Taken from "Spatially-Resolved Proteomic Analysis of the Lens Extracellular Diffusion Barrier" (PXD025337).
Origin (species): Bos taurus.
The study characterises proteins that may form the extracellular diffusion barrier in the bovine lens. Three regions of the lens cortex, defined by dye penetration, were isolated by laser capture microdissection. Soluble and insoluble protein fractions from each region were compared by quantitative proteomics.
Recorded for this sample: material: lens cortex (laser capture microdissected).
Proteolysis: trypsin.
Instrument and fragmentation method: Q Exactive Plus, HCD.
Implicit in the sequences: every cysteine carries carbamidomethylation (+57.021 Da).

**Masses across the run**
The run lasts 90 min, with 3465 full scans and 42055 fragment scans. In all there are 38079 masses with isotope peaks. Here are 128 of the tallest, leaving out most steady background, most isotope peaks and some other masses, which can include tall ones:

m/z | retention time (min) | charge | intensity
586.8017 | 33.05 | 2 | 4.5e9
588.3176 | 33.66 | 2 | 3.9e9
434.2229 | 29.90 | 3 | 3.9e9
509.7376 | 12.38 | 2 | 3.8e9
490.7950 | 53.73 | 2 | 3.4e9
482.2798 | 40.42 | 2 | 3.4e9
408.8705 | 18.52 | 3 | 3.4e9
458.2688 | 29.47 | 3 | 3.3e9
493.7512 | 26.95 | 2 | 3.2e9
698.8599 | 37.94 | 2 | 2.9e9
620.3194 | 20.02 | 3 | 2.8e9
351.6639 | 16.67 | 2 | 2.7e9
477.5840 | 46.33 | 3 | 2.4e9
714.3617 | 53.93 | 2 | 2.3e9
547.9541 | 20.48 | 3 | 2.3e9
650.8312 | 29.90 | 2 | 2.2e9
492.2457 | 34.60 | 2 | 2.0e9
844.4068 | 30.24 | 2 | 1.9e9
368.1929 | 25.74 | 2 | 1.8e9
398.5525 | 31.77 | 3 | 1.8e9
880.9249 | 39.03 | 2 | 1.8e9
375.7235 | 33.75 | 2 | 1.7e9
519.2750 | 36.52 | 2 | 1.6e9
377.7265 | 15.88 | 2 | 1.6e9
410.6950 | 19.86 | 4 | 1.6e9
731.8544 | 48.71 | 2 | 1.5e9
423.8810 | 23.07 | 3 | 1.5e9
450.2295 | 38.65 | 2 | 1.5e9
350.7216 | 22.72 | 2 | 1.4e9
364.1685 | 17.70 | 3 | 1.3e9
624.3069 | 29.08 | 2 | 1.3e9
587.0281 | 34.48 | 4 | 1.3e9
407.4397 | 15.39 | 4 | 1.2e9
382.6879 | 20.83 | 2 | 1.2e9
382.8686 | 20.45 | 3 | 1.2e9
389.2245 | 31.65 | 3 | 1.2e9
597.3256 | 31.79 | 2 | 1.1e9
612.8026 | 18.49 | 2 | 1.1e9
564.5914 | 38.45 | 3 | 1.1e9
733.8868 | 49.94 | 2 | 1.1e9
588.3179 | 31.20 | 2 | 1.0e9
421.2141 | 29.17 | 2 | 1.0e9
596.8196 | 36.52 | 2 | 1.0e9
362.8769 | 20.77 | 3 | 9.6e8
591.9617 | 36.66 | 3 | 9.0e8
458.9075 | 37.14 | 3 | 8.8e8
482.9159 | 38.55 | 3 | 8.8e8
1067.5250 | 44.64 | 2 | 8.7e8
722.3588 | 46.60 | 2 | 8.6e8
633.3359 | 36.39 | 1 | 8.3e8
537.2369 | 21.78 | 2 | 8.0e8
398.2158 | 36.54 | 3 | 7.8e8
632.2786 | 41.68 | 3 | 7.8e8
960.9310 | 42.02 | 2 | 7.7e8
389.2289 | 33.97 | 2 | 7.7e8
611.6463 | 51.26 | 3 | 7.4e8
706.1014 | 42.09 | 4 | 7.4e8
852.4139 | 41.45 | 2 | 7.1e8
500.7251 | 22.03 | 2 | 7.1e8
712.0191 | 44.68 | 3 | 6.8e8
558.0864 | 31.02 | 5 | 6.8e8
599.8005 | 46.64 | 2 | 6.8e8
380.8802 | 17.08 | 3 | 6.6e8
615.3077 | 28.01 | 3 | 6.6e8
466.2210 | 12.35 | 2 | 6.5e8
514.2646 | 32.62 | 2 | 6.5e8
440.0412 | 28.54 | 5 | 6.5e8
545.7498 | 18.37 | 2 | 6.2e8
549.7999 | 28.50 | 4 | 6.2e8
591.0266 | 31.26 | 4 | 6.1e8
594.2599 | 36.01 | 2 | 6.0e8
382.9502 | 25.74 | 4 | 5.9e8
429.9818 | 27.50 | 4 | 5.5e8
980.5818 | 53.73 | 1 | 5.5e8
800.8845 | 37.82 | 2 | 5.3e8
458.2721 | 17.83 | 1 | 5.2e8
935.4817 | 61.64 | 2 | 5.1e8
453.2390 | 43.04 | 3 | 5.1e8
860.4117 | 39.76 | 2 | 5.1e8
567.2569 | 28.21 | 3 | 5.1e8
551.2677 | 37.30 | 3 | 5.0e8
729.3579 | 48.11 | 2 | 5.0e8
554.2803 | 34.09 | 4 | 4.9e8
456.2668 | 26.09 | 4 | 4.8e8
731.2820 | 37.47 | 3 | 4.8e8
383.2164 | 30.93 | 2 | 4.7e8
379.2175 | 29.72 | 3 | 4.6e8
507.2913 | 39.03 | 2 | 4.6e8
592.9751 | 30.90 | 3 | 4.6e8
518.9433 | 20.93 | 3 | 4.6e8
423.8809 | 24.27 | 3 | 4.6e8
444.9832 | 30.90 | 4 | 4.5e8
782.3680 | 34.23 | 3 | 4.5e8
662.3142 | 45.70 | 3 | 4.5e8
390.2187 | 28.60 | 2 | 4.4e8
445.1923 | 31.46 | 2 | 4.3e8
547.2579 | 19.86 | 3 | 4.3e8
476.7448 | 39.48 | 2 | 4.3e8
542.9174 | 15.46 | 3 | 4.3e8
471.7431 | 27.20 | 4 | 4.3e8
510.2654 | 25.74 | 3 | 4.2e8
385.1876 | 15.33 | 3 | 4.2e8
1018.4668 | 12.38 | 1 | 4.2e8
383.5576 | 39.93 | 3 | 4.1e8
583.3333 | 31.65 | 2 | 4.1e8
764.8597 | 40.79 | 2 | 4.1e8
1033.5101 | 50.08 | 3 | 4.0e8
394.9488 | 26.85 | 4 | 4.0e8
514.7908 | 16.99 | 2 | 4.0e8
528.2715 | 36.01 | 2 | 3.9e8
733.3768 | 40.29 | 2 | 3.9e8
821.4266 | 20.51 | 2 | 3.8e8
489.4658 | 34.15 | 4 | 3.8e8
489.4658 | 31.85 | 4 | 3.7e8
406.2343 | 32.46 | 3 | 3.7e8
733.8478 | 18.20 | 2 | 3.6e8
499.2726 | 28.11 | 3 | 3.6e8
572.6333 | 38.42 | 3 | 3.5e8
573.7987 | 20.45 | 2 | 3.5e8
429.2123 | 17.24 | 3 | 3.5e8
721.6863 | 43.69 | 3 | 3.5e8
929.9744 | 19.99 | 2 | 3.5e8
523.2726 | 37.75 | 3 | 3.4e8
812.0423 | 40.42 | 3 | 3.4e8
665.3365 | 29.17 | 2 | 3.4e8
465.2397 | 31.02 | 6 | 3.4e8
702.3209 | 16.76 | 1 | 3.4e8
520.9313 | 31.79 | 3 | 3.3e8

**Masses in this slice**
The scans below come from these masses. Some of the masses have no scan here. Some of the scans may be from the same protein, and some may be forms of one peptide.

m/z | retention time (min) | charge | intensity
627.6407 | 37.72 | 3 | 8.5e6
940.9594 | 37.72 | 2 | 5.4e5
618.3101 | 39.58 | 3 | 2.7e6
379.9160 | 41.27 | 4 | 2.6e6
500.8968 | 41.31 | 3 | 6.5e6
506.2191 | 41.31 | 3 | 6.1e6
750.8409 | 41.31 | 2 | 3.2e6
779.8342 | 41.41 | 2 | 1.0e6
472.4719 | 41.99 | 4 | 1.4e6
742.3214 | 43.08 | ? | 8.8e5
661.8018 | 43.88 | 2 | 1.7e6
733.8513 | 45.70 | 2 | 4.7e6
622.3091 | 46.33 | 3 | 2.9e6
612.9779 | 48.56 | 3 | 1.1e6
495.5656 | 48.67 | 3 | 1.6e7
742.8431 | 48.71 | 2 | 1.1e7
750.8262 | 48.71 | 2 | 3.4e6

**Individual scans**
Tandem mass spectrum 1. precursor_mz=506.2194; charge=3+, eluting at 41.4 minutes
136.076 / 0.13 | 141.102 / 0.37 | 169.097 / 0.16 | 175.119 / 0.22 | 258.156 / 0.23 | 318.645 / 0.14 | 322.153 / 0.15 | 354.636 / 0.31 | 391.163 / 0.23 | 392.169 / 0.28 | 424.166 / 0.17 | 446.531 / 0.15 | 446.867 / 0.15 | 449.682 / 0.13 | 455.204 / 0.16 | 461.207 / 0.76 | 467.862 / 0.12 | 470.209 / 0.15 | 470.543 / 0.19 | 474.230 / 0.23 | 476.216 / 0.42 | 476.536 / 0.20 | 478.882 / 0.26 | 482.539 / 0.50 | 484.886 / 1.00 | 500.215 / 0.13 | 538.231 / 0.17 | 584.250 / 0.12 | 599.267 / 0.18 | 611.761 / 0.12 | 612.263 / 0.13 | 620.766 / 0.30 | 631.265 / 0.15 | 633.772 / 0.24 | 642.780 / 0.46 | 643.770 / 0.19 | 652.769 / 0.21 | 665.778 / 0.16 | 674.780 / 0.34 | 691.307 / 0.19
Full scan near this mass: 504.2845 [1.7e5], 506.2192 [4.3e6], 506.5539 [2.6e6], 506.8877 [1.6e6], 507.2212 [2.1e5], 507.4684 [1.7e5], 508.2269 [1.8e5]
Match: APSWIDTGLSEM(ox)R and a calcium ion in place of two protons (+37.947 Da), position not fixed by the fragments
Assignment confidence: 40%
Source protein: Alpha-crystallin B chain (CRYAB, P02510), if the peptide is right
Peak assignments:
136.076 / 0.13 ? | 141.102 / 0.37 a2 | 169.097 / 0.16 b2 | 175.119 / 0.22 y1 | 258.156 / 0.23 y2-CH4SO | 318.645 / 0.14 ? | 322.153 / 0.15 y2 | 354.636 / 0.31 ? | 391.163 / 0.23 ? | 392.169 / 0.28 ? | 424.166 / 0.17 ? | 446.531 / 0.15 ? | 446.867 / 0.15 ? | 449.682 / 0.13 ? | 455.204 / 0.16 ? | 461.207 / 0.76 ? | 467.862 / 0.12 ? | 470.209 / 0.15 ? | 470.543 / 0.19 ? | 474.230 / 0.23 y4-CH4SO | 476.216 / 0.42 ? | 476.536 / 0.20 ? | 478.882 / 0.26 ? | 482.539 / 0.50 y12+++ | 484.886 / 1.00 prec-CH4SO+++ | 500.215 / 0.13 prec-H2O+++ | 538.231 / 0.17 y4 | 584.250 / 0.12 ? | 599.267 / 0.18 y10-CH4SO++ | 611.761 / 0.12 ? | 612.263 / 0.13 ? | 620.766 / 0.30 ? | 631.265 / 0.15 y10++ | 633.772 / 0.24 ? | 642.780 / 0.46 y11-CH4SO++ | 643.770 / 0.19 ? | 652.769 / 0.21 ? | 665.778 / 0.16 y11-H2O++ | 674.780 / 0.34 y11++ | 691.307 / 0.19 y6-NH3

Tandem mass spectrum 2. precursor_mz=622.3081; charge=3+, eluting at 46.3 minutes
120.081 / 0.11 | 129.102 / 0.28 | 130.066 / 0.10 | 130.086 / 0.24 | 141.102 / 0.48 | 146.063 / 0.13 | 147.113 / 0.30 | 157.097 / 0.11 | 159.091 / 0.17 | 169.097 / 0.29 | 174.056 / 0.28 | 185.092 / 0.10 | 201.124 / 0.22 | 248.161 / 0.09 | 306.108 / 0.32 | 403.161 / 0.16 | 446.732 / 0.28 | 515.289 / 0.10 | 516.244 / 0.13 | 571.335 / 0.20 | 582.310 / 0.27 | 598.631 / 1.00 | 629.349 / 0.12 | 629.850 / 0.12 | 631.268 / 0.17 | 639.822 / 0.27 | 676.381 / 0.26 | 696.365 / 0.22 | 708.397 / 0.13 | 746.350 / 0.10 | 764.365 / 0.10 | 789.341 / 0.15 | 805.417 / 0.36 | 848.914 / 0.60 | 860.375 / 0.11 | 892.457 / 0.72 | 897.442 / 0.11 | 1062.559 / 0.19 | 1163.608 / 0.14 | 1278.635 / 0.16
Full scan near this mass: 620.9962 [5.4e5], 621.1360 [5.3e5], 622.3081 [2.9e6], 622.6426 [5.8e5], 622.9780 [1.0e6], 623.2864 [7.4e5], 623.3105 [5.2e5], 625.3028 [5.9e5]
Match: APSW(diox)IDTGLSEMRLEK
Assignment confidence: 90%
Source protein: Alpha-crystallin B chain (CRYAB, P02510)
Peak assignments:
120.081 / 0.11 ? | 129.102 / 0.28 y1-H2O | 130.066 / 0.10 y2-NH3++ | 130.086 / 0.24 y1-NH3 | 141.102 / 0.48 a2 | 146.063 / 0.13 ? | 147.113 / 0.30 y1 | 157.097 / 0.11 PS-CO internal | 159.091 / 0.17 immonium W | 169.097 / 0.29 b2 | 174.056 / 0.28 ? | 185.092 / 0.10 PS internal | 201.124 / 0.22 LS internal | 248.161 / 0.09 ? | 306.108 / 0.32 SW(diox) internal | 403.161 / 0.16 PSW(diox) internal | 446.732 / 0.28 y7++ | 515.289 / 0.10 ? | 516.244 / 0.13 PSW(diox)I internal | 571.335 / 0.20 ? | 582.310 / 0.27 y10++ | 598.631 / 1.00 y15+++ | 629.349 / 0.12 ? | 629.850 / 0.12 ? | 631.268 / 0.17 PSW(diox)ID internal | 639.822 / 0.27 y11++ | 676.381 / 0.26 y5 | 696.365 / 0.22 y12++ | 708.397 / 0.13 ? | 746.350 / 0.10 ? | 764.365 / 0.10 ? | 789.341 / 0.15 ? | 805.417 / 0.36 y6 | 848.914 / 0.60 y14++ | 860.375 / 0.11 b8 | 892.457 / 0.72 y7 | 897.442 / 0.11 y15++ | 1062.559 / 0.19 y9 | 1163.608 / 0.14 y10 | 1278.635 / 0.16 y11

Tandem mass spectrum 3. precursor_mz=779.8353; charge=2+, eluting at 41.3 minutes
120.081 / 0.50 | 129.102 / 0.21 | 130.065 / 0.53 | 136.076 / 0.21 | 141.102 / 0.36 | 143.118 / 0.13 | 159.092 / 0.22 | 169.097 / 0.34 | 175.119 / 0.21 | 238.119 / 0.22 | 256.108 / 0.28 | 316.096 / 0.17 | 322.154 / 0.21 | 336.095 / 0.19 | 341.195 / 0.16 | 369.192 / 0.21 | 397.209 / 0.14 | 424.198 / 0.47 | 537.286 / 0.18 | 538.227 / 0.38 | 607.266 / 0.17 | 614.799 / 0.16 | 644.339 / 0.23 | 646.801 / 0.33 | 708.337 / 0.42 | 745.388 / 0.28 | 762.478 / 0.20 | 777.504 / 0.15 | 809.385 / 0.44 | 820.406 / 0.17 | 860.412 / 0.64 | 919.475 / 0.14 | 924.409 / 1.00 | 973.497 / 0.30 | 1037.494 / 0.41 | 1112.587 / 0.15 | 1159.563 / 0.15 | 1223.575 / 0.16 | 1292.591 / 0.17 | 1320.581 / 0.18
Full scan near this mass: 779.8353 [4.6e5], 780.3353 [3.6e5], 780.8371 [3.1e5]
Match: APS(ph)WIDTGLSEM(ox)R
Assignment confidence: 99%
Source protein: Alpha-crystallin B chain (CRYAB, P02510)
Peak assignments:
120.081 / 0.50 ? | 129.102 / 0.21 ? | 130.065 / 0.53 ? | 136.076 / 0.21 ? | 141.102 / 0.36 a2 | 143.118 / 0.13 ? | 159.092 / 0.22 immonium W | 169.097 / 0.34 b2 | 175.119 / 0.21 y1 | 238.119 / 0.22 b3-H3PO4 | 256.108 / 0.28 ? | 316.096 / 0.17 ? | 322.154 / 0.21 y2 | 336.095 / 0.19 b3 | 341.195 / 0.16 ? | 369.192 / 0.21 ? | 397.209 / 0.14 ? | 424.198 / 0.47 b4-H3PO4 | 537.286 / 0.18 b5-H3PO4 | 538.227 / 0.38 y4 | 607.266 / 0.17 ? | 614.799 / 0.16 ? | 644.339 / 0.23 y6-CH4SO | 646.801 / 0.33 y11-H3PO4++ | 708.337 / 0.42 y6 | 745.388 / 0.28 y7-CH4SO | 762.478 / 0.20 ? | 777.504 / 0.15 ? | 809.385 / 0.44 y7 | 820.406 / 0.17 ? | 860.412 / 0.64 y8-CH4SO | 919.475 / 0.14 ? | 924.409 / 1.00 y8 | 973.497 / 0.30 y9-CH4SO | 1037.494 / 0.41 y9 | 1112.587 / 0.15 ? | 1159.563 / 0.15 ? | 1223.575 / 0.16 y10 | 1292.591 / 0.17 y11-H3PO4 | 1320.581 / 0.18 ?

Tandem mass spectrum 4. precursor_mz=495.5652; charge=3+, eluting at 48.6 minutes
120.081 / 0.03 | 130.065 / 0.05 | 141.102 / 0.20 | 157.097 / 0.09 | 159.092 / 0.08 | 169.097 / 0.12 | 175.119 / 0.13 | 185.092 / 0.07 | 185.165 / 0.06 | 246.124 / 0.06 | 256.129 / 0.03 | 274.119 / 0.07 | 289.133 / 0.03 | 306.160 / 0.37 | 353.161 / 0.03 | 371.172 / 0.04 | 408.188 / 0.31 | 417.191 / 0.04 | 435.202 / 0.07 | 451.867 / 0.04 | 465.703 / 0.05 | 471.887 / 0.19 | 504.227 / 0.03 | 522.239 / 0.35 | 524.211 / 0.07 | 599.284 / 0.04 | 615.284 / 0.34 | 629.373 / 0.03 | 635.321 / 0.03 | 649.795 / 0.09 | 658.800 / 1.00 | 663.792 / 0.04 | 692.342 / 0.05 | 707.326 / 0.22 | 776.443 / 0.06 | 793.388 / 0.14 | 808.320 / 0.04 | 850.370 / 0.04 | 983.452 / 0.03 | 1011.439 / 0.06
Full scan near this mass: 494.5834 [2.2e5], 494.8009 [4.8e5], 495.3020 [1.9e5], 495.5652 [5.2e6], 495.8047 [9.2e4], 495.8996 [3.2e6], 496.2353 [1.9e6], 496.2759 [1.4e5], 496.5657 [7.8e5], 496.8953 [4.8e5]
Relative to scan 2, the neutral mass is about 380.23 Da lighter. The peaks in common include scan 2's b2. Shifted by that mass, divided by the ion's charge: scan 2's y14++ to 658.800 (y11++ here), y15++ to 707.326 (y12++ here), y15+++ to 471.887 (y12+++ here).
Match: APSWIDTGLSEMR plus a sodium ion in place of a proton (+21.982 Da), site not determined
Assignment confidence: 90%
Source protein: Alpha-crystallin B chain (CRYAB, P02510)
Peak assignments:
120.081 / 0.03 ? | 130.065 / 0.05 ? | 141.102 / 0.20 a2 | 157.097 / 0.09 PS-CO internal | 159.092 / 0.08 immonium W | 169.097 / 0.12 b2 | 175.119 / 0.13 y1 | 185.092 / 0.07 PS internal | 185.165 / 0.06 ? | 246.124 / 0.06 SW-CO internal | 256.129 / 0.03 b3 | 274.119 / 0.07 SW internal | 289.133 / 0.03 y2-NH3 | 306.160 / 0.37 y2 | 353.161 / 0.03 PSW-H2O internal | 371.172 / 0.04 PSW internal | 408.188 / 0.31 ? | 417.191 / 0.04 y3-H2O | 435.202 / 0.07 y3 | 451.867 / 0.04 ? | 465.703 / 0.05 y8++ | 471.887 / 0.19 y12+++ | 504.227 / 0.03 y4-H2O | 522.239 / 0.35 y4 | 524.211 / 0.07 SWID(na) internal | 599.284 / 0.04 ? | 615.284 / 0.34 y10++ | 629.373 / 0.03 ? | 635.321 / 0.03 y5 | 649.795 / 0.09 y11-H2O++ | 658.800 / 1.00 y11++ | 663.792 / 0.04 ? | 692.342 / 0.05 y6 | 707.326 / 0.22 y12++ | 776.443 / 0.06 ? | 793.388 / 0.14 y7 | 808.320 / 0.04 ? | 850.370 / 0.04 b8 | 983.452 / 0.03 ? | 1011.439 / 0.06 ?

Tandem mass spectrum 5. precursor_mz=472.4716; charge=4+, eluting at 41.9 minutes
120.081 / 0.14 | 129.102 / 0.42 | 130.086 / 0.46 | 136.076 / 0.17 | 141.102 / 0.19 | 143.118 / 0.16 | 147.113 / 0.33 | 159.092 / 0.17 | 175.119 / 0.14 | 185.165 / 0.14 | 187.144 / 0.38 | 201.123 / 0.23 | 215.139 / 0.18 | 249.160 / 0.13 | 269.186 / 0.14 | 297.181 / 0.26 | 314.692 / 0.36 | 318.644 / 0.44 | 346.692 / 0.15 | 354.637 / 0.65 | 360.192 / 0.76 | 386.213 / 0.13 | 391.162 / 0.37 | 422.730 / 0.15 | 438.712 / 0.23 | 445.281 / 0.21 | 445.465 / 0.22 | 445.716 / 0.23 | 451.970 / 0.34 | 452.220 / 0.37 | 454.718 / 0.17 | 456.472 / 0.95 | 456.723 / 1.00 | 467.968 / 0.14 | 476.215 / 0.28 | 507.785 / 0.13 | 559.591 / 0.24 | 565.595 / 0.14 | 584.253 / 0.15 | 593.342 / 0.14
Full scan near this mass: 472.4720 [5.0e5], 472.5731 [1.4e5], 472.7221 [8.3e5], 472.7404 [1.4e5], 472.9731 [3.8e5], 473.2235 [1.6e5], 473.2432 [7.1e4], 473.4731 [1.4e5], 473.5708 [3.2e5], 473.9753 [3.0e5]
Match: unidentified

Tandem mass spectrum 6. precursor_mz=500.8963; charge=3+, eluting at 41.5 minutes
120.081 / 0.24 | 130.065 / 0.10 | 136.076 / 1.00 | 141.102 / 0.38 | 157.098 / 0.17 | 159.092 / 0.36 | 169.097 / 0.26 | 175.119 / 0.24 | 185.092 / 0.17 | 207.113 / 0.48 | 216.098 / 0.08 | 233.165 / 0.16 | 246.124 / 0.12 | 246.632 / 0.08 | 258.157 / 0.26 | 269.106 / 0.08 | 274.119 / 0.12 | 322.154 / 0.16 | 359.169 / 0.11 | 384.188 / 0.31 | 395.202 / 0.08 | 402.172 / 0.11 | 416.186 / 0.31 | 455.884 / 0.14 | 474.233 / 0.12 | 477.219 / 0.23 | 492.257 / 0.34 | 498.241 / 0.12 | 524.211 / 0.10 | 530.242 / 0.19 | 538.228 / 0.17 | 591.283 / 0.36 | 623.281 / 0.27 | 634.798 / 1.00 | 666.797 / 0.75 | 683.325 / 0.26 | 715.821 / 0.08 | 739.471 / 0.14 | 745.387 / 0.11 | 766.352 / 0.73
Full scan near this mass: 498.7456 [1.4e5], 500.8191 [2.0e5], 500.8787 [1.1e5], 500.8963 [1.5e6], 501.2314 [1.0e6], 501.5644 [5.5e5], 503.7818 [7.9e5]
Relative to scan 4, this peptide measures about 15.99 Da heavier. The peaks in common include that scan's b2 and y1. Moved by the same mass, divided by the ion's charge: scan 4's y2 to 322.154, y4 to 538.228, y10++ to 623.281, y11++ to 666.797, y12+++ to 477.219.
Match: APSWIDTGLSEM(ox)R with a sodium ion in place of a proton (+21.982 Da) (unlocalised)
Assignment confidence: 90%
Source protein: Alpha-crystallin B chain (CRYAB, P02510)
Peak assignments:
120.081 / 0.24 ? | 130.065 / 0.10 ? | 136.076 / 1.00 ? | 141.102 / 0.38 a2 | 157.098 / 0.17 ? | 159.092 / 0.36 immonium W | 169.097 / 0.26 b2 | 175.119 / 0.24 y1 | 185.092 / 0.17 ? | 207.113 / 0.48 ? | 216.098 / 0.08 ? | 233.165 / 0.16 ? | 246.124 / 0.12 ? | 246.632 / 0.08 ? | 258.157 / 0.26 y2-CH4SO | 269.106 / 0.08 ? | 274.119 / 0.12 ? | 322.154 / 0.16 y2 | 359.169 / 0.11 ? | 384.188 / 0.31 ? | 395.202 / 0.08 ? | 402.172 / 0.11 ? | 416.186 / 0.31 ? | 455.884 / 0.14 ? | 474.233 / 0.12 y4-CH4SO | 477.219 / 0.23 y12+++ | 492.257 / 0.34 ? | 498.241 / 0.12 y9-CH4SO++ | 524.211 / 0.10 SWID(na) internal | 530.242 / 0.19 y9++ | 538.228 / 0.17 y4 | 591.283 / 0.36 y10-CH4SO++ | 623.281 / 0.27 y10++ | 634.798 / 1.00 y11-CH4SO++ | 666.797 / 0.75 y11++ | 683.325 / 0.26 ? | 715.821 / 0.08 ? | 739.471 / 0.14 ? | 745.387 / 0.11 y7-CH4SO | 766.352 / 0.73 ?

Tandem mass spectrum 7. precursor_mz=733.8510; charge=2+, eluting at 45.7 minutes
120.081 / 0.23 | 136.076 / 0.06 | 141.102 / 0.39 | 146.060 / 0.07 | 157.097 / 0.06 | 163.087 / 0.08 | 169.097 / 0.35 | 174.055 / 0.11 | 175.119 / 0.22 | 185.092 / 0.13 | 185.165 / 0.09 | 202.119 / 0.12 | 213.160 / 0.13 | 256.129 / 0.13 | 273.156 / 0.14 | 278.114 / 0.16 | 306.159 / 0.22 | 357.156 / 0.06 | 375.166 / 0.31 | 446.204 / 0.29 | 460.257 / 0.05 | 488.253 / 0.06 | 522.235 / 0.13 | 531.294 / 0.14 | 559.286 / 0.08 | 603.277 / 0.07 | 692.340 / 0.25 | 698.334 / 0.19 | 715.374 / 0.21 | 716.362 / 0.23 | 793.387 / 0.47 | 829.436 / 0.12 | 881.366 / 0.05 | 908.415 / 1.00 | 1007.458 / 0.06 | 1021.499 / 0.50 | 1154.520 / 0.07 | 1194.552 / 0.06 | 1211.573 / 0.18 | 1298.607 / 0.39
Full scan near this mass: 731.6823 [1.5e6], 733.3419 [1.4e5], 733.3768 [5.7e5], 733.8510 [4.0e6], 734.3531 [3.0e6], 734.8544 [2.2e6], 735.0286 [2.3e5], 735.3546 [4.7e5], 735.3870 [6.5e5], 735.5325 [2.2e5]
Relative to scan 4, this peptide measures about 17.99 Da lighter. Shared peaks include that scan's b2, b3, y1, y2, y4, y6 and y7. Moved by the same mass, divided by the ion's charge: that scan's y12++ to 698.334.
Match: APSW(kyn)IDTGLSEMR
Assignment confidence: 90%
Source protein: Alpha-crystallin B chain (CRYAB, P02510)
Peak assignments:
120.081 / 0.23 ? | 136.076 / 0.06 ? | 141.102 / 0.39 a2 | 146.060 / 0.07 ? | 157.097 / 0.06 PS-CO internal | 163.087 / 0.08 ? | 169.097 / 0.35 b2 | 174.055 / 0.11 ? | 175.119 / 0.22 y1 | 185.092 / 0.13 PS internal | 185.165 / 0.09 ? | 202.119 / 0.12 ? | 213.160 / 0.13 ? | 256.129 / 0.13 b3 | 273.156 / 0.14 ? | 278.114 / 0.16 SW(kyn) internal | 306.159 / 0.22 y2 | 357.156 / 0.06 PSW(kyn)-H2O internal | 375.166 / 0.31 PSW(kyn) internal | 446.204 / 0.29 b4 | 460.257 / 0.05 ? | 488.253 / 0.06 PSW(kyn)I internal | 522.235 / 0.13 y4 | 531.294 / 0.14 a5 | 559.286 / 0.08 b5 | 603.277 / 0.07 PSW(kyn)ID internal | 692.340 / 0.25 y6 | 698.334 / 0.19 y12++ | 715.374 / 0.21 ? | 716.362 / 0.23 ? | 793.387 / 0.47 y7 | 829.436 / 0.12 ? | 881.366 / 0.05 ? | 908.415 / 1.00 y8 | 1007.458 / 0.06 ? | 1021.499 / 0.50 y9 | 1154.520 / 0.07 ? | 1194.552 / 0.06 y10-NH3 | 1211.573 / 0.18 y10 | 1298.607 / 0.39 y11

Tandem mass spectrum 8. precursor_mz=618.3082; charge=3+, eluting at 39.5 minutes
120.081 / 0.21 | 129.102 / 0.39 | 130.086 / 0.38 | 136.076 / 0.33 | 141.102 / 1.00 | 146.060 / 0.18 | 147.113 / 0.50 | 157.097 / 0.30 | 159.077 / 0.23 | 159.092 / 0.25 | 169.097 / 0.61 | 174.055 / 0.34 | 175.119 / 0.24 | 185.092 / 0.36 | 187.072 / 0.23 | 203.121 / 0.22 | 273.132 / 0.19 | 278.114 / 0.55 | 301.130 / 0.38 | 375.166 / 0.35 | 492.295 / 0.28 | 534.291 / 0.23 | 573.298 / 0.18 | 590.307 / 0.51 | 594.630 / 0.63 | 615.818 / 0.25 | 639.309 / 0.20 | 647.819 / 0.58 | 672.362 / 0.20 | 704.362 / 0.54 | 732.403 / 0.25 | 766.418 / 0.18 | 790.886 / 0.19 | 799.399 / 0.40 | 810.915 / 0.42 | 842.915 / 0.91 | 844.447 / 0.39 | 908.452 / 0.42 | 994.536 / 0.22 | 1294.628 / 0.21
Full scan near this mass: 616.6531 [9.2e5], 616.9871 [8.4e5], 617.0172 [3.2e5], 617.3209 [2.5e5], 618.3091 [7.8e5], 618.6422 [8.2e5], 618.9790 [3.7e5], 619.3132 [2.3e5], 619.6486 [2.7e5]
Match: APSW(kyn)IDTGLSEM(ox)RLEK
Assignment confidence: 40%
Source protein: Alpha-crystallin B chain (CRYAB, P02510), if the peptide is right
Peak assignments:
120.081 / 0.21 ? | 129.102 / 0.39 y1-H2O | 130.086 / 0.38 y1-NH3 | 136.076 / 0.33 ? | 141.102 / 1.00 a2 | 146.060 / 0.18 ? | 147.113 / 0.50 y1 | 157.097 / 0.30 PS-CO internal | 159.077 / 0.23 TG internal | 159.092 / 0.25 immonium W | 169.097 / 0.61 b2 | 174.055 / 0.34 ? | 175.119 / 0.24 ? | 185.092 / 0.36 PS internal | 187.072 / 0.23 ? | 203.121 / 0.22 ? | 273.132 / 0.19 ? | 278.114 / 0.55 SW(kyn) internal | 301.130 / 0.38 ? | 375.166 / 0.35 PSW(kyn) internal | 492.295 / 0.28 ? | 534.291 / 0.23 ? | 573.298 / 0.18 ? | 590.307 / 0.51 y10++ | 594.630 / 0.63 y15+++ | 615.818 / 0.25 y11-CH4SO++ | 639.309 / 0.20 y11-NH3++ | 647.819 / 0.58 y11++ | 672.362 / 0.20 y12-CH4SO++ | 704.362 / 0.54 y12++ | 732.403 / 0.25 ? | 766.418 / 0.18 ? | 790.886 / 0.19 y13-NH3++ | 799.399 / 0.40 y13++ | 810.915 / 0.42 y14-CH4SO++ | 842.915 / 0.91 y14++ | 844.447 / 0.39 ? | 908.452 / 0.42 y7 | 994.536 / 0.22 ? | 1294.628 / 0.21 y11

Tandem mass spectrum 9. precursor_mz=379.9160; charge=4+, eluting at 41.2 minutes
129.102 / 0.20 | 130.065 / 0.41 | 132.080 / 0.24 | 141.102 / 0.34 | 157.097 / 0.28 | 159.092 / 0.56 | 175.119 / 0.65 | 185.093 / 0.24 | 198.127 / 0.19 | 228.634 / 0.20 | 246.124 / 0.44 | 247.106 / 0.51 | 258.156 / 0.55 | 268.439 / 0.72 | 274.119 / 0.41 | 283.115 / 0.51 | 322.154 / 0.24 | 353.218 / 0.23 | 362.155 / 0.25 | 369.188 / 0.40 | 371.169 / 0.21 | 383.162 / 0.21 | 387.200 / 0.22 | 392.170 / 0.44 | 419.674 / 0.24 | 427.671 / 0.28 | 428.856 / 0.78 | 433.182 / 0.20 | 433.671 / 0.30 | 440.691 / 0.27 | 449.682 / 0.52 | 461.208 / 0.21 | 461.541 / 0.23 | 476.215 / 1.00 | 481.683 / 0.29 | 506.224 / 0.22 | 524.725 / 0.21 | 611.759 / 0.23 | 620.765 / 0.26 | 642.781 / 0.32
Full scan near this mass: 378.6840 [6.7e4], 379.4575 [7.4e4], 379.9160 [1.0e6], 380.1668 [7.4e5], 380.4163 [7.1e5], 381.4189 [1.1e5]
Match: APSWIDTGLSEM(ox)R with a calcium ion in place of two protons (+37.947 Da); the site is not settled
Assignment confidence: 35%
Source protein: Alpha-crystallin B chain (CRYAB, P02510), if the peptide is right
Peak assignments:
129.102 / 0.20 ? | 130.065 / 0.41 ? | 132.080 / 0.24 ? | 141.102 / 0.34 a2 | 157.097 / 0.28 ? | 159.092 / 0.56 immonium W | 175.119 / 0.65 y1 | 185.093 / 0.24 ? | 198.127 / 0.19 ? | 228.634 / 0.20 ? | 246.124 / 0.44 ? | 247.106 / 0.51 ? | 258.156 / 0.55 y2-CH4SO | 268.439 / 0.72 ? | 274.119 / 0.41 ? | 283.115 / 0.51 ? | 322.154 / 0.24 y2 | 353.218 / 0.23 ? | 362.155 / 0.25 y12++++ | 369.188 / 0.40 ? | 371.169 / 0.21 ? | 383.162 / 0.21 ? | 387.200 / 0.22 y3-CH4SO | 392.170 / 0.44 ? | 419.674 / 0.24 ? | 427.671 / 0.28 ? | 428.856 / 0.78 ? | 433.182 / 0.20 y3-H2O | 433.671 / 0.30 ? | 440.691 / 0.27 ? | 449.682 / 0.52 y8-CH4SO++ | 461.208 / 0.21 ? | 461.541 / 0.23 ? | 476.215 / 1.00 ? | 481.683 / 0.29 y8++ | 506.224 / 0.22 ? | 524.725 / 0.21 ? | 611.759 / 0.23 ? | 620.765 / 0.26 ? | 642.781 / 0.32 ?

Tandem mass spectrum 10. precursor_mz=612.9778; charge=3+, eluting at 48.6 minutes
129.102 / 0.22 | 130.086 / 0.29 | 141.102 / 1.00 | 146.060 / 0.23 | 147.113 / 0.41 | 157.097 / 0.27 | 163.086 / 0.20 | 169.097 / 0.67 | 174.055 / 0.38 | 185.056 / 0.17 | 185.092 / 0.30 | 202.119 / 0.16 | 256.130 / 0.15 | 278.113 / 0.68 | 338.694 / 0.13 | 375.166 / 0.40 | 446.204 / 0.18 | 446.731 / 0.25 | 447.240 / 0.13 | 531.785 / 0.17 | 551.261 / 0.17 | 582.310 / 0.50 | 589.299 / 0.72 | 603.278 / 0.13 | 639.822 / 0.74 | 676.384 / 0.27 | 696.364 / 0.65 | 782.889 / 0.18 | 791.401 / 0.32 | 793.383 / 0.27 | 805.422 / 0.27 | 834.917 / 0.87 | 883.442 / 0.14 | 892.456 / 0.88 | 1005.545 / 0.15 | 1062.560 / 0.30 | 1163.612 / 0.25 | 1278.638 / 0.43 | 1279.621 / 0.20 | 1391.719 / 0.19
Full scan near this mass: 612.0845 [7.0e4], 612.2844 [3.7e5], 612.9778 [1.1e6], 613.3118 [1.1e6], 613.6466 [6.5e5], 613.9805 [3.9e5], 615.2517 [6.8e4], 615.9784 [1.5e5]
Against scan 7, this peptide measures about 370.22 Da heavier. Shared peaks include scan 7's b2, b3 and b4. Moved by the same mass: scan 7's y2 to 676.384 (y5 here), y4 to 892.456 (y7 here), y6 to 1062.560 (y9 here), y7 to 1163.612 (y10 here), y8 to 1278.638 (y11 here).
Match: APSW(kyn)IDTGLSEMRLEK
Assignment confidence: 90%
Source protein: Alpha-crystallin B chain (CRYAB, P02510)
Peak assignments:
129.102 / 0.22 y1-H2O | 130.086 / 0.29 y1-NH3 | 141.102 / 1.00 a2 | 146.060 / 0.23 ? | 147.113 / 0.41 y1 | 157.097 / 0.27 PS-CO internal | 163.086 / 0.20 ? | 169.097 / 0.67 b2 | 174.055 / 0.38 ? | 185.056 / 0.17 ? | 185.092 / 0.30 PS internal | 202.119 / 0.16 ? | 256.130 / 0.15 b3 | 278.113 / 0.68 SW(kyn) internal | 338.694 / 0.13 y5++ | 375.166 / 0.40 PSW(kyn) internal | 446.204 / 0.18 b4 | 446.731 / 0.25 y7++ | 447.240 / 0.13 ? | 531.785 / 0.17 y9++ | 551.261 / 0.17 ? | 582.310 / 0.50 y10++ | 589.299 / 0.72 y15+++ | 603.278 / 0.13 PSW(kyn)ID internal | 639.822 / 0.74 y11++ | 676.384 / 0.27 y5 | 696.364 / 0.65 y12++ | 782.889 / 0.18 y13-NH3++ | 791.401 / 0.32 y13++ | 793.383 / 0.27 ? | 805.422 / 0.27 y6 | 834.917 / 0.87 y14++ | 883.442 / 0.14 y15++ | 892.456 / 0.88 y7 | 1005.545 / 0.15 y8 | 1062.560 / 0.30 y9 | 1163.612 / 0.25 y10 | 1278.638 / 0.43 y11 | 1279.621 / 0.20 ? | 1391.719 / 0.19 y12

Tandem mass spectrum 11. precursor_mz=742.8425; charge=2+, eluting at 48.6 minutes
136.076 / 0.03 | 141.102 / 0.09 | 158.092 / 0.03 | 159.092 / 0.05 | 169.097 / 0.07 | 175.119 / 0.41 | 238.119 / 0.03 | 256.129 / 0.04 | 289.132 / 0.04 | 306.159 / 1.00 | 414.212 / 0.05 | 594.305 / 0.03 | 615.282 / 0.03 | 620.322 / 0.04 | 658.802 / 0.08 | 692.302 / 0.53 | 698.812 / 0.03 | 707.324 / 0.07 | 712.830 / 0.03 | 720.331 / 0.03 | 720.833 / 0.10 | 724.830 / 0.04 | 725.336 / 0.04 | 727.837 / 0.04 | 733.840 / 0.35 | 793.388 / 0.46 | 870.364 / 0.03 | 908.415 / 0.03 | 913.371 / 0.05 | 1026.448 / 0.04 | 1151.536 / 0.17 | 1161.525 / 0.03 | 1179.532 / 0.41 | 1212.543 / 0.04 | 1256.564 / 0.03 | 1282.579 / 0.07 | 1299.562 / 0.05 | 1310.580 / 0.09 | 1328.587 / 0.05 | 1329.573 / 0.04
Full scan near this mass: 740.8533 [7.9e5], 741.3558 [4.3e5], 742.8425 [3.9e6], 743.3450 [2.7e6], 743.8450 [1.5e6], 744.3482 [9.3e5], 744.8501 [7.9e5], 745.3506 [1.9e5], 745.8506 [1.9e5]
The same neutral mass as scan 4, in a different charge state and at about the same time. The peaks in common include that scan's b2, b3, y1, y2, y7, y10++, y11++ and y12++.
Match: APSWIDTGLSEMR, carrying a sodium ion in place of a proton (+21.982 Da) at an undetermined site
Assignment confidence: 90%
Source protein: Alpha-crystallin B chain (CRYAB, P02510)
Peak assignments:
136.076 / 0.03 ? | 141.102 / 0.09 a2 | 158.092 / 0.03 y1-NH3 | 159.092 / 0.05 immonium W | 169.097 / 0.07 b2 | 175.119 / 0.41 y1 | 238.119 / 0.03 b3-H2O | 256.129 / 0.04 b3 | 289.132 / 0.04 y2-NH3 | 306.159 / 1.00 y2 | 414.212 / 0.05 ? | 594.305 / 0.03 ? | 615.282 / 0.03 y10++ | 620.322 / 0.04 ? | 658.802 / 0.08 y11++ | 692.302 / 0.53 b6 | 698.812 / 0.03 y12-NH3++ | 707.324 / 0.07 y12++ | 712.830 / 0.03 ? | 720.331 / 0.03 ? | 720.833 / 0.10 ? | 724.830 / 0.04 ? | 725.336 / 0.04 ? | 727.837 / 0.04 ? | 733.840 / 0.35 prec-H2O++ | 793.388 / 0.46 y7 | 870.364 / 0.03 ? | 908.415 / 0.03 ? | 913.371 / 0.05 y8-NH3 | 1026.448 / 0.04 y9-NH3 | 1151.536 / 0.17 a11 | 1161.525 / 0.03 b11-H2O | 1179.532 / 0.41 b11 | 1212.543 / 0.04 y10-NH3 | 1256.564 / 0.03 ? | 1282.579 / 0.07 a12 | 1299.562 / 0.05 y11-NH3 | 1310.580 / 0.09 b12 | 1328.587 / 0.05 ? | 1329.573 / 0.04 ?

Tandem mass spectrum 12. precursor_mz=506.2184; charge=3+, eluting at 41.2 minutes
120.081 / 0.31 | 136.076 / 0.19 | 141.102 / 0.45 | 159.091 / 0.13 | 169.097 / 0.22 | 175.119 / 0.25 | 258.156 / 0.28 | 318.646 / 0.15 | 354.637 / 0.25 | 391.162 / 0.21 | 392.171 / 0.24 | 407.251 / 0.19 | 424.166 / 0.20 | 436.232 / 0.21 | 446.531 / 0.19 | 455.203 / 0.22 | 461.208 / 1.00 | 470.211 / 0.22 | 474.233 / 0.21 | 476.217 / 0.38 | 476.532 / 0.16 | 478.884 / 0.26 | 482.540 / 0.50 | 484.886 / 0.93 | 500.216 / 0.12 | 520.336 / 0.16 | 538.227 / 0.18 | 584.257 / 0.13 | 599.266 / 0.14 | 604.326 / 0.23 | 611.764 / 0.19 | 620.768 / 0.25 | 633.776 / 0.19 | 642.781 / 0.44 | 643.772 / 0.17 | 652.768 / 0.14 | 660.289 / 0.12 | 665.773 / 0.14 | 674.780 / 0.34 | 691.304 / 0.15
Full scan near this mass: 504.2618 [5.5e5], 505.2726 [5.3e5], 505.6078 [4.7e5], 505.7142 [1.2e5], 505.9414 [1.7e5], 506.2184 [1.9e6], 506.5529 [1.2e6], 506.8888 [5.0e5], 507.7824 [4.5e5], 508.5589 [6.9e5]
Match: no confident match

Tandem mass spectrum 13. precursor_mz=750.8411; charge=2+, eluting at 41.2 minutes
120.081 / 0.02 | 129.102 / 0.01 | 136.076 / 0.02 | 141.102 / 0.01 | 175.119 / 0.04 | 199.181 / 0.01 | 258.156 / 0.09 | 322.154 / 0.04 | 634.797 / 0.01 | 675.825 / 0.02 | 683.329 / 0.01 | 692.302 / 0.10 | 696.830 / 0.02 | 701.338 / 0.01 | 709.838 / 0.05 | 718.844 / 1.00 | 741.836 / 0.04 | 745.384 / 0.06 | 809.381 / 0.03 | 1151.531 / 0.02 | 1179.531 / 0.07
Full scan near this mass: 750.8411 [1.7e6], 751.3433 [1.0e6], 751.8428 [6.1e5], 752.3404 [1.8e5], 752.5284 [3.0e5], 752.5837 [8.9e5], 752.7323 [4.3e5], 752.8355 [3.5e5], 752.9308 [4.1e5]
Match: not identified

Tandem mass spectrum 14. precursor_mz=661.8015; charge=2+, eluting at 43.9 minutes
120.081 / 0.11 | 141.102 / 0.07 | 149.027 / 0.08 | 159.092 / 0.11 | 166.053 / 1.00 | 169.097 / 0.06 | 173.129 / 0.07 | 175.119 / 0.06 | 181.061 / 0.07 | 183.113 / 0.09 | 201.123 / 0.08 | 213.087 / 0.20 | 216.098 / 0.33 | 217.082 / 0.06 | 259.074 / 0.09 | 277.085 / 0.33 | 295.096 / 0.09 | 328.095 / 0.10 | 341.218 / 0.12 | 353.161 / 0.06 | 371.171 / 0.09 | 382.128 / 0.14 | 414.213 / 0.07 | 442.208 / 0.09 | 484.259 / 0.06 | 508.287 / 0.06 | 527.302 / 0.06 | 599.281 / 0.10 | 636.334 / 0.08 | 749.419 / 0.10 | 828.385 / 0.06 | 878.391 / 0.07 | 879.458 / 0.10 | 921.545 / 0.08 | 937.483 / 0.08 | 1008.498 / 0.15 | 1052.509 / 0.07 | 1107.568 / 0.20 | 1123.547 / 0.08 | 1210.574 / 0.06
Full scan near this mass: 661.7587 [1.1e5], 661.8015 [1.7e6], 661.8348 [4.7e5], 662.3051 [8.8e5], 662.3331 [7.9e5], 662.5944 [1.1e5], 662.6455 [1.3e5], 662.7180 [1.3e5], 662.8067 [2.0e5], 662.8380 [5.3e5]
Match: APSWIDTGLSEM(ox)
Assignment confidence: 99%
Source protein: Alpha-crystallin B chain (CRYAB, P02510)
Peak assignments:
120.081 / 0.11 ? | 141.102 / 0.07 a2 | 149.027 / 0.08 ? | 159.092 / 0.11 immonium W | 166.053 / 1.00 y1 | 169.097 / 0.06 b2 | 173.129 / 0.07 ? | 175.119 / 0.06 ? | 181.061 / 0.07 ? | 183.113 / 0.09 ? | 201.123 / 0.08 ? | 213.087 / 0.20 ? | 216.098 / 0.33 ? | 217.082 / 0.06 ? | 259.074 / 0.09 ? | 277.085 / 0.33 y2-H2O | 295.096 / 0.09 y2 | 328.095 / 0.10 ? | 341.218 / 0.12 ? | 353.161 / 0.06 PSW-H2O internal | 371.171 / 0.09 PSW internal | 382.128 / 0.14 y3 | 414.213 / 0.07 a4 | 442.208 / 0.09 b4 | 484.259 / 0.06 PSWI internal | 508.287 / 0.06 ? | 527.302 / 0.06 ? | 599.281 / 0.10 PSWID internal | 636.334 / 0.08 ? | 749.419 / 0.10 ? | 828.385 / 0.06 b8 | 878.391 / 0.07 ? | 879.458 / 0.10 ? | 921.545 / 0.08 ? | 937.483 / 0.08 ? | 1008.498 / 0.15 ? | 1052.509 / 0.07 ? | 1107.568 / 0.20 ? | 1123.547 / 0.08 ? | 1210.574 / 0.06 ?

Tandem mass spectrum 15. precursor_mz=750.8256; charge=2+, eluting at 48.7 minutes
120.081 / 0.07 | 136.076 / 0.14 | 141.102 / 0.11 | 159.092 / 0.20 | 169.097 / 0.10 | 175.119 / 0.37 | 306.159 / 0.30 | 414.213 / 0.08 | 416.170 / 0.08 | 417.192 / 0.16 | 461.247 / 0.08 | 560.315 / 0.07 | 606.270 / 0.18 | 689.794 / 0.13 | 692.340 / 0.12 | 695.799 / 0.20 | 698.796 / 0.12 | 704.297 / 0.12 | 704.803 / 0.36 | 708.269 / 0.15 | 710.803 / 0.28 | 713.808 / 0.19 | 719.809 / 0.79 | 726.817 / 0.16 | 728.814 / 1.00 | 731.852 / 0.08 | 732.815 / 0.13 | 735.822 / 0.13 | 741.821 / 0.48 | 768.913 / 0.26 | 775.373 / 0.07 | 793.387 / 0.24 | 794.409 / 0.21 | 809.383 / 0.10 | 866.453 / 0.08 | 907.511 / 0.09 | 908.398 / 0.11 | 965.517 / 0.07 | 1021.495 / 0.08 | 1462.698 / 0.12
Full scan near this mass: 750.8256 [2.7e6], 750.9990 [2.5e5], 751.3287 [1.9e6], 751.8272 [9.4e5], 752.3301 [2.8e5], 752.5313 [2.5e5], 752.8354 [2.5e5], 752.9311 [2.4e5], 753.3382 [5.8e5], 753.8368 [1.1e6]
Match: no confident match

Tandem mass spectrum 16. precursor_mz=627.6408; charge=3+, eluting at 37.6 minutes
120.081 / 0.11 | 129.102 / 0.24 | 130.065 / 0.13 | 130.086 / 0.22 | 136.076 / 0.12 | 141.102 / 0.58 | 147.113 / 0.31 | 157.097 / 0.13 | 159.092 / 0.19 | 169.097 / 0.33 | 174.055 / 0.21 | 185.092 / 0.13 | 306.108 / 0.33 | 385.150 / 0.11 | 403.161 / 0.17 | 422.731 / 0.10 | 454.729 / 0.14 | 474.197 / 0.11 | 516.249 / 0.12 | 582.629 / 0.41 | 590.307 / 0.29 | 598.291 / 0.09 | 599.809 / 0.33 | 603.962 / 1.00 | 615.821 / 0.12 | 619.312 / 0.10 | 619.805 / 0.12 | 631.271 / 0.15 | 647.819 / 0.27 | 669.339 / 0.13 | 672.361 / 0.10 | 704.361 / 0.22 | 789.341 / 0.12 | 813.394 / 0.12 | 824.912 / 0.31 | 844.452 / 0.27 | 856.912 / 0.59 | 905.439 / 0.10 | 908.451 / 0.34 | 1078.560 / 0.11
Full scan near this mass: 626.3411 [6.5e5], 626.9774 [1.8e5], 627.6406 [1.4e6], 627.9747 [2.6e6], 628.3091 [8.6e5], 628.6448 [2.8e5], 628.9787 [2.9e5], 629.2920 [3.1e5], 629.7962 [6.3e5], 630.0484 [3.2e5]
Relative to scan 2, this peptide measures about 16.00 Da heavier. Shared peaks include scan 2's b2 and y1. Shifted by that mass, divided by the ion's charge: scan 2's y7 to 908.451, y7++ to 454.729, y9 to 1078.560, y10++ to 590.307, y11++ to 647.819.
Match: APSW(diox)IDTGLSEM(ox)RLEK
Assignment confidence: 90%
Source protein: Alpha-crystallin B chain (CRYAB, P02510)
Peak assignments:
120.081 / 0.11 ? | 129.102 / 0.24 y1-H2O | 130.065 / 0.13 ? | 130.086 / 0.22 y1-NH3 | 136.076 / 0.12 ? | 141.102 / 0.58 a2 | 147.113 / 0.31 y1 | 157.097 / 0.13 PS-CO internal | 159.092 / 0.19 immonium W | 169.097 / 0.33 b2 | 174.055 / 0.21 ? | 185.092 / 0.13 PS internal | 306.108 / 0.33 SW(diox) internal | 385.150 / 0.11 PSW(diox)-H2O internal | 403.161 / 0.17 PSW(diox) internal | 422.731 / 0.10 y7-CH4SO++ | 454.729 / 0.14 y7++ | 474.197 / 0.11 b4 | 516.249 / 0.12 PSW(diox)I internal | 582.629 / 0.41 ? | 590.307 / 0.29 y10++ | 598.291 / 0.09 ? | 599.809 / 0.33 ? | 603.962 / 1.00 y15+++ | 615.821 / 0.12 y11-CH4SO++ | 619.312 / 0.10 ? | 619.805 / 0.12 ? | 631.271 / 0.15 PSW(diox)ID internal | 647.819 / 0.27 y11++ | 669.339 / 0.13 ? | 672.361 / 0.10 y12-CH4SO++ | 704.361 / 0.22 y12++ | 789.341 / 0.12 ? | 813.394 / 0.12 y13++ | 824.912 / 0.31 y14-CH4SO++ | 844.452 / 0.27 y7-CH4SO | 856.912 / 0.59 y14++ | 905.439 / 0.10 y15++ | 908.451 / 0.34 y7 | 1078.560 / 0.11 y9

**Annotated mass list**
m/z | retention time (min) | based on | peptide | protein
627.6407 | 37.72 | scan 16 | APSW(diox)IDTGLSEM(ox)RLEK | CRYAB
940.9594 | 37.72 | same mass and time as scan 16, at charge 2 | APSW(diox)IDTGLSEM(ox)RLEK | CRYAB
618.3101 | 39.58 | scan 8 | APSW(kyn)IDTGLSEM(ox)RLEK (only a guess) | CRYAB, if the peptide is right
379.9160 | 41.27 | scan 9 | APSWIDTGLSEM(ox)R with a calcium ion in place of two protons (+37.947 Da); the site is not settled (only a guess) | CRYAB, if the peptide is right
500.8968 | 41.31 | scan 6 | APSWIDTGLSEM(ox)R with a sodium ion in place of a proton (+21.982 Da); the site is not settled | CRYAB
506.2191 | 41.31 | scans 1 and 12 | APSWIDTGLSEM(ox)R plus a calcium ion in place of two protons (+37.947 Da), site not determined (only a guess) | CRYAB, if the peptide is right
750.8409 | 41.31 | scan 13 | no label | -
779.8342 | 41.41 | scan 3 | APS(ph)WIDTGLSEM(ox)R | CRYAB
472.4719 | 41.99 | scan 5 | no label | -
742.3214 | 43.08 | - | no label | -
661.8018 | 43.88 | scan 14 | APSWIDTGLSEM(ox) | CRYAB
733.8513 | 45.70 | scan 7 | APSW(kyn)IDTGLSEMR | CRYAB
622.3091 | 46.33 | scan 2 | APSW(diox)IDTGLSEMRLEK | CRYAB
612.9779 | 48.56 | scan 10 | APSW(kyn)IDTGLSEMRLEK | CRYAB
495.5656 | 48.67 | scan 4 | APSWIDTGLSEMR plus a sodium ion in place of a proton (+21.982 Da), site not determined | CRYAB
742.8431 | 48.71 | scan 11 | APSWIDTGLSEMR with a sodium ion in place of a proton (+21.982 Da); the site is not settled | CRYAB
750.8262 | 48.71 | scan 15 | no label | -

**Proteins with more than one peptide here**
- Scans 2, 3, 4, 6, 7, 10, 11, 14 and 16: 3 peptides of Alpha-crystallin B chain (CRYAB, P02510). These scans cover residues 57-72 of its 175 residues. Scans 1, 8 and 9 may belong here too.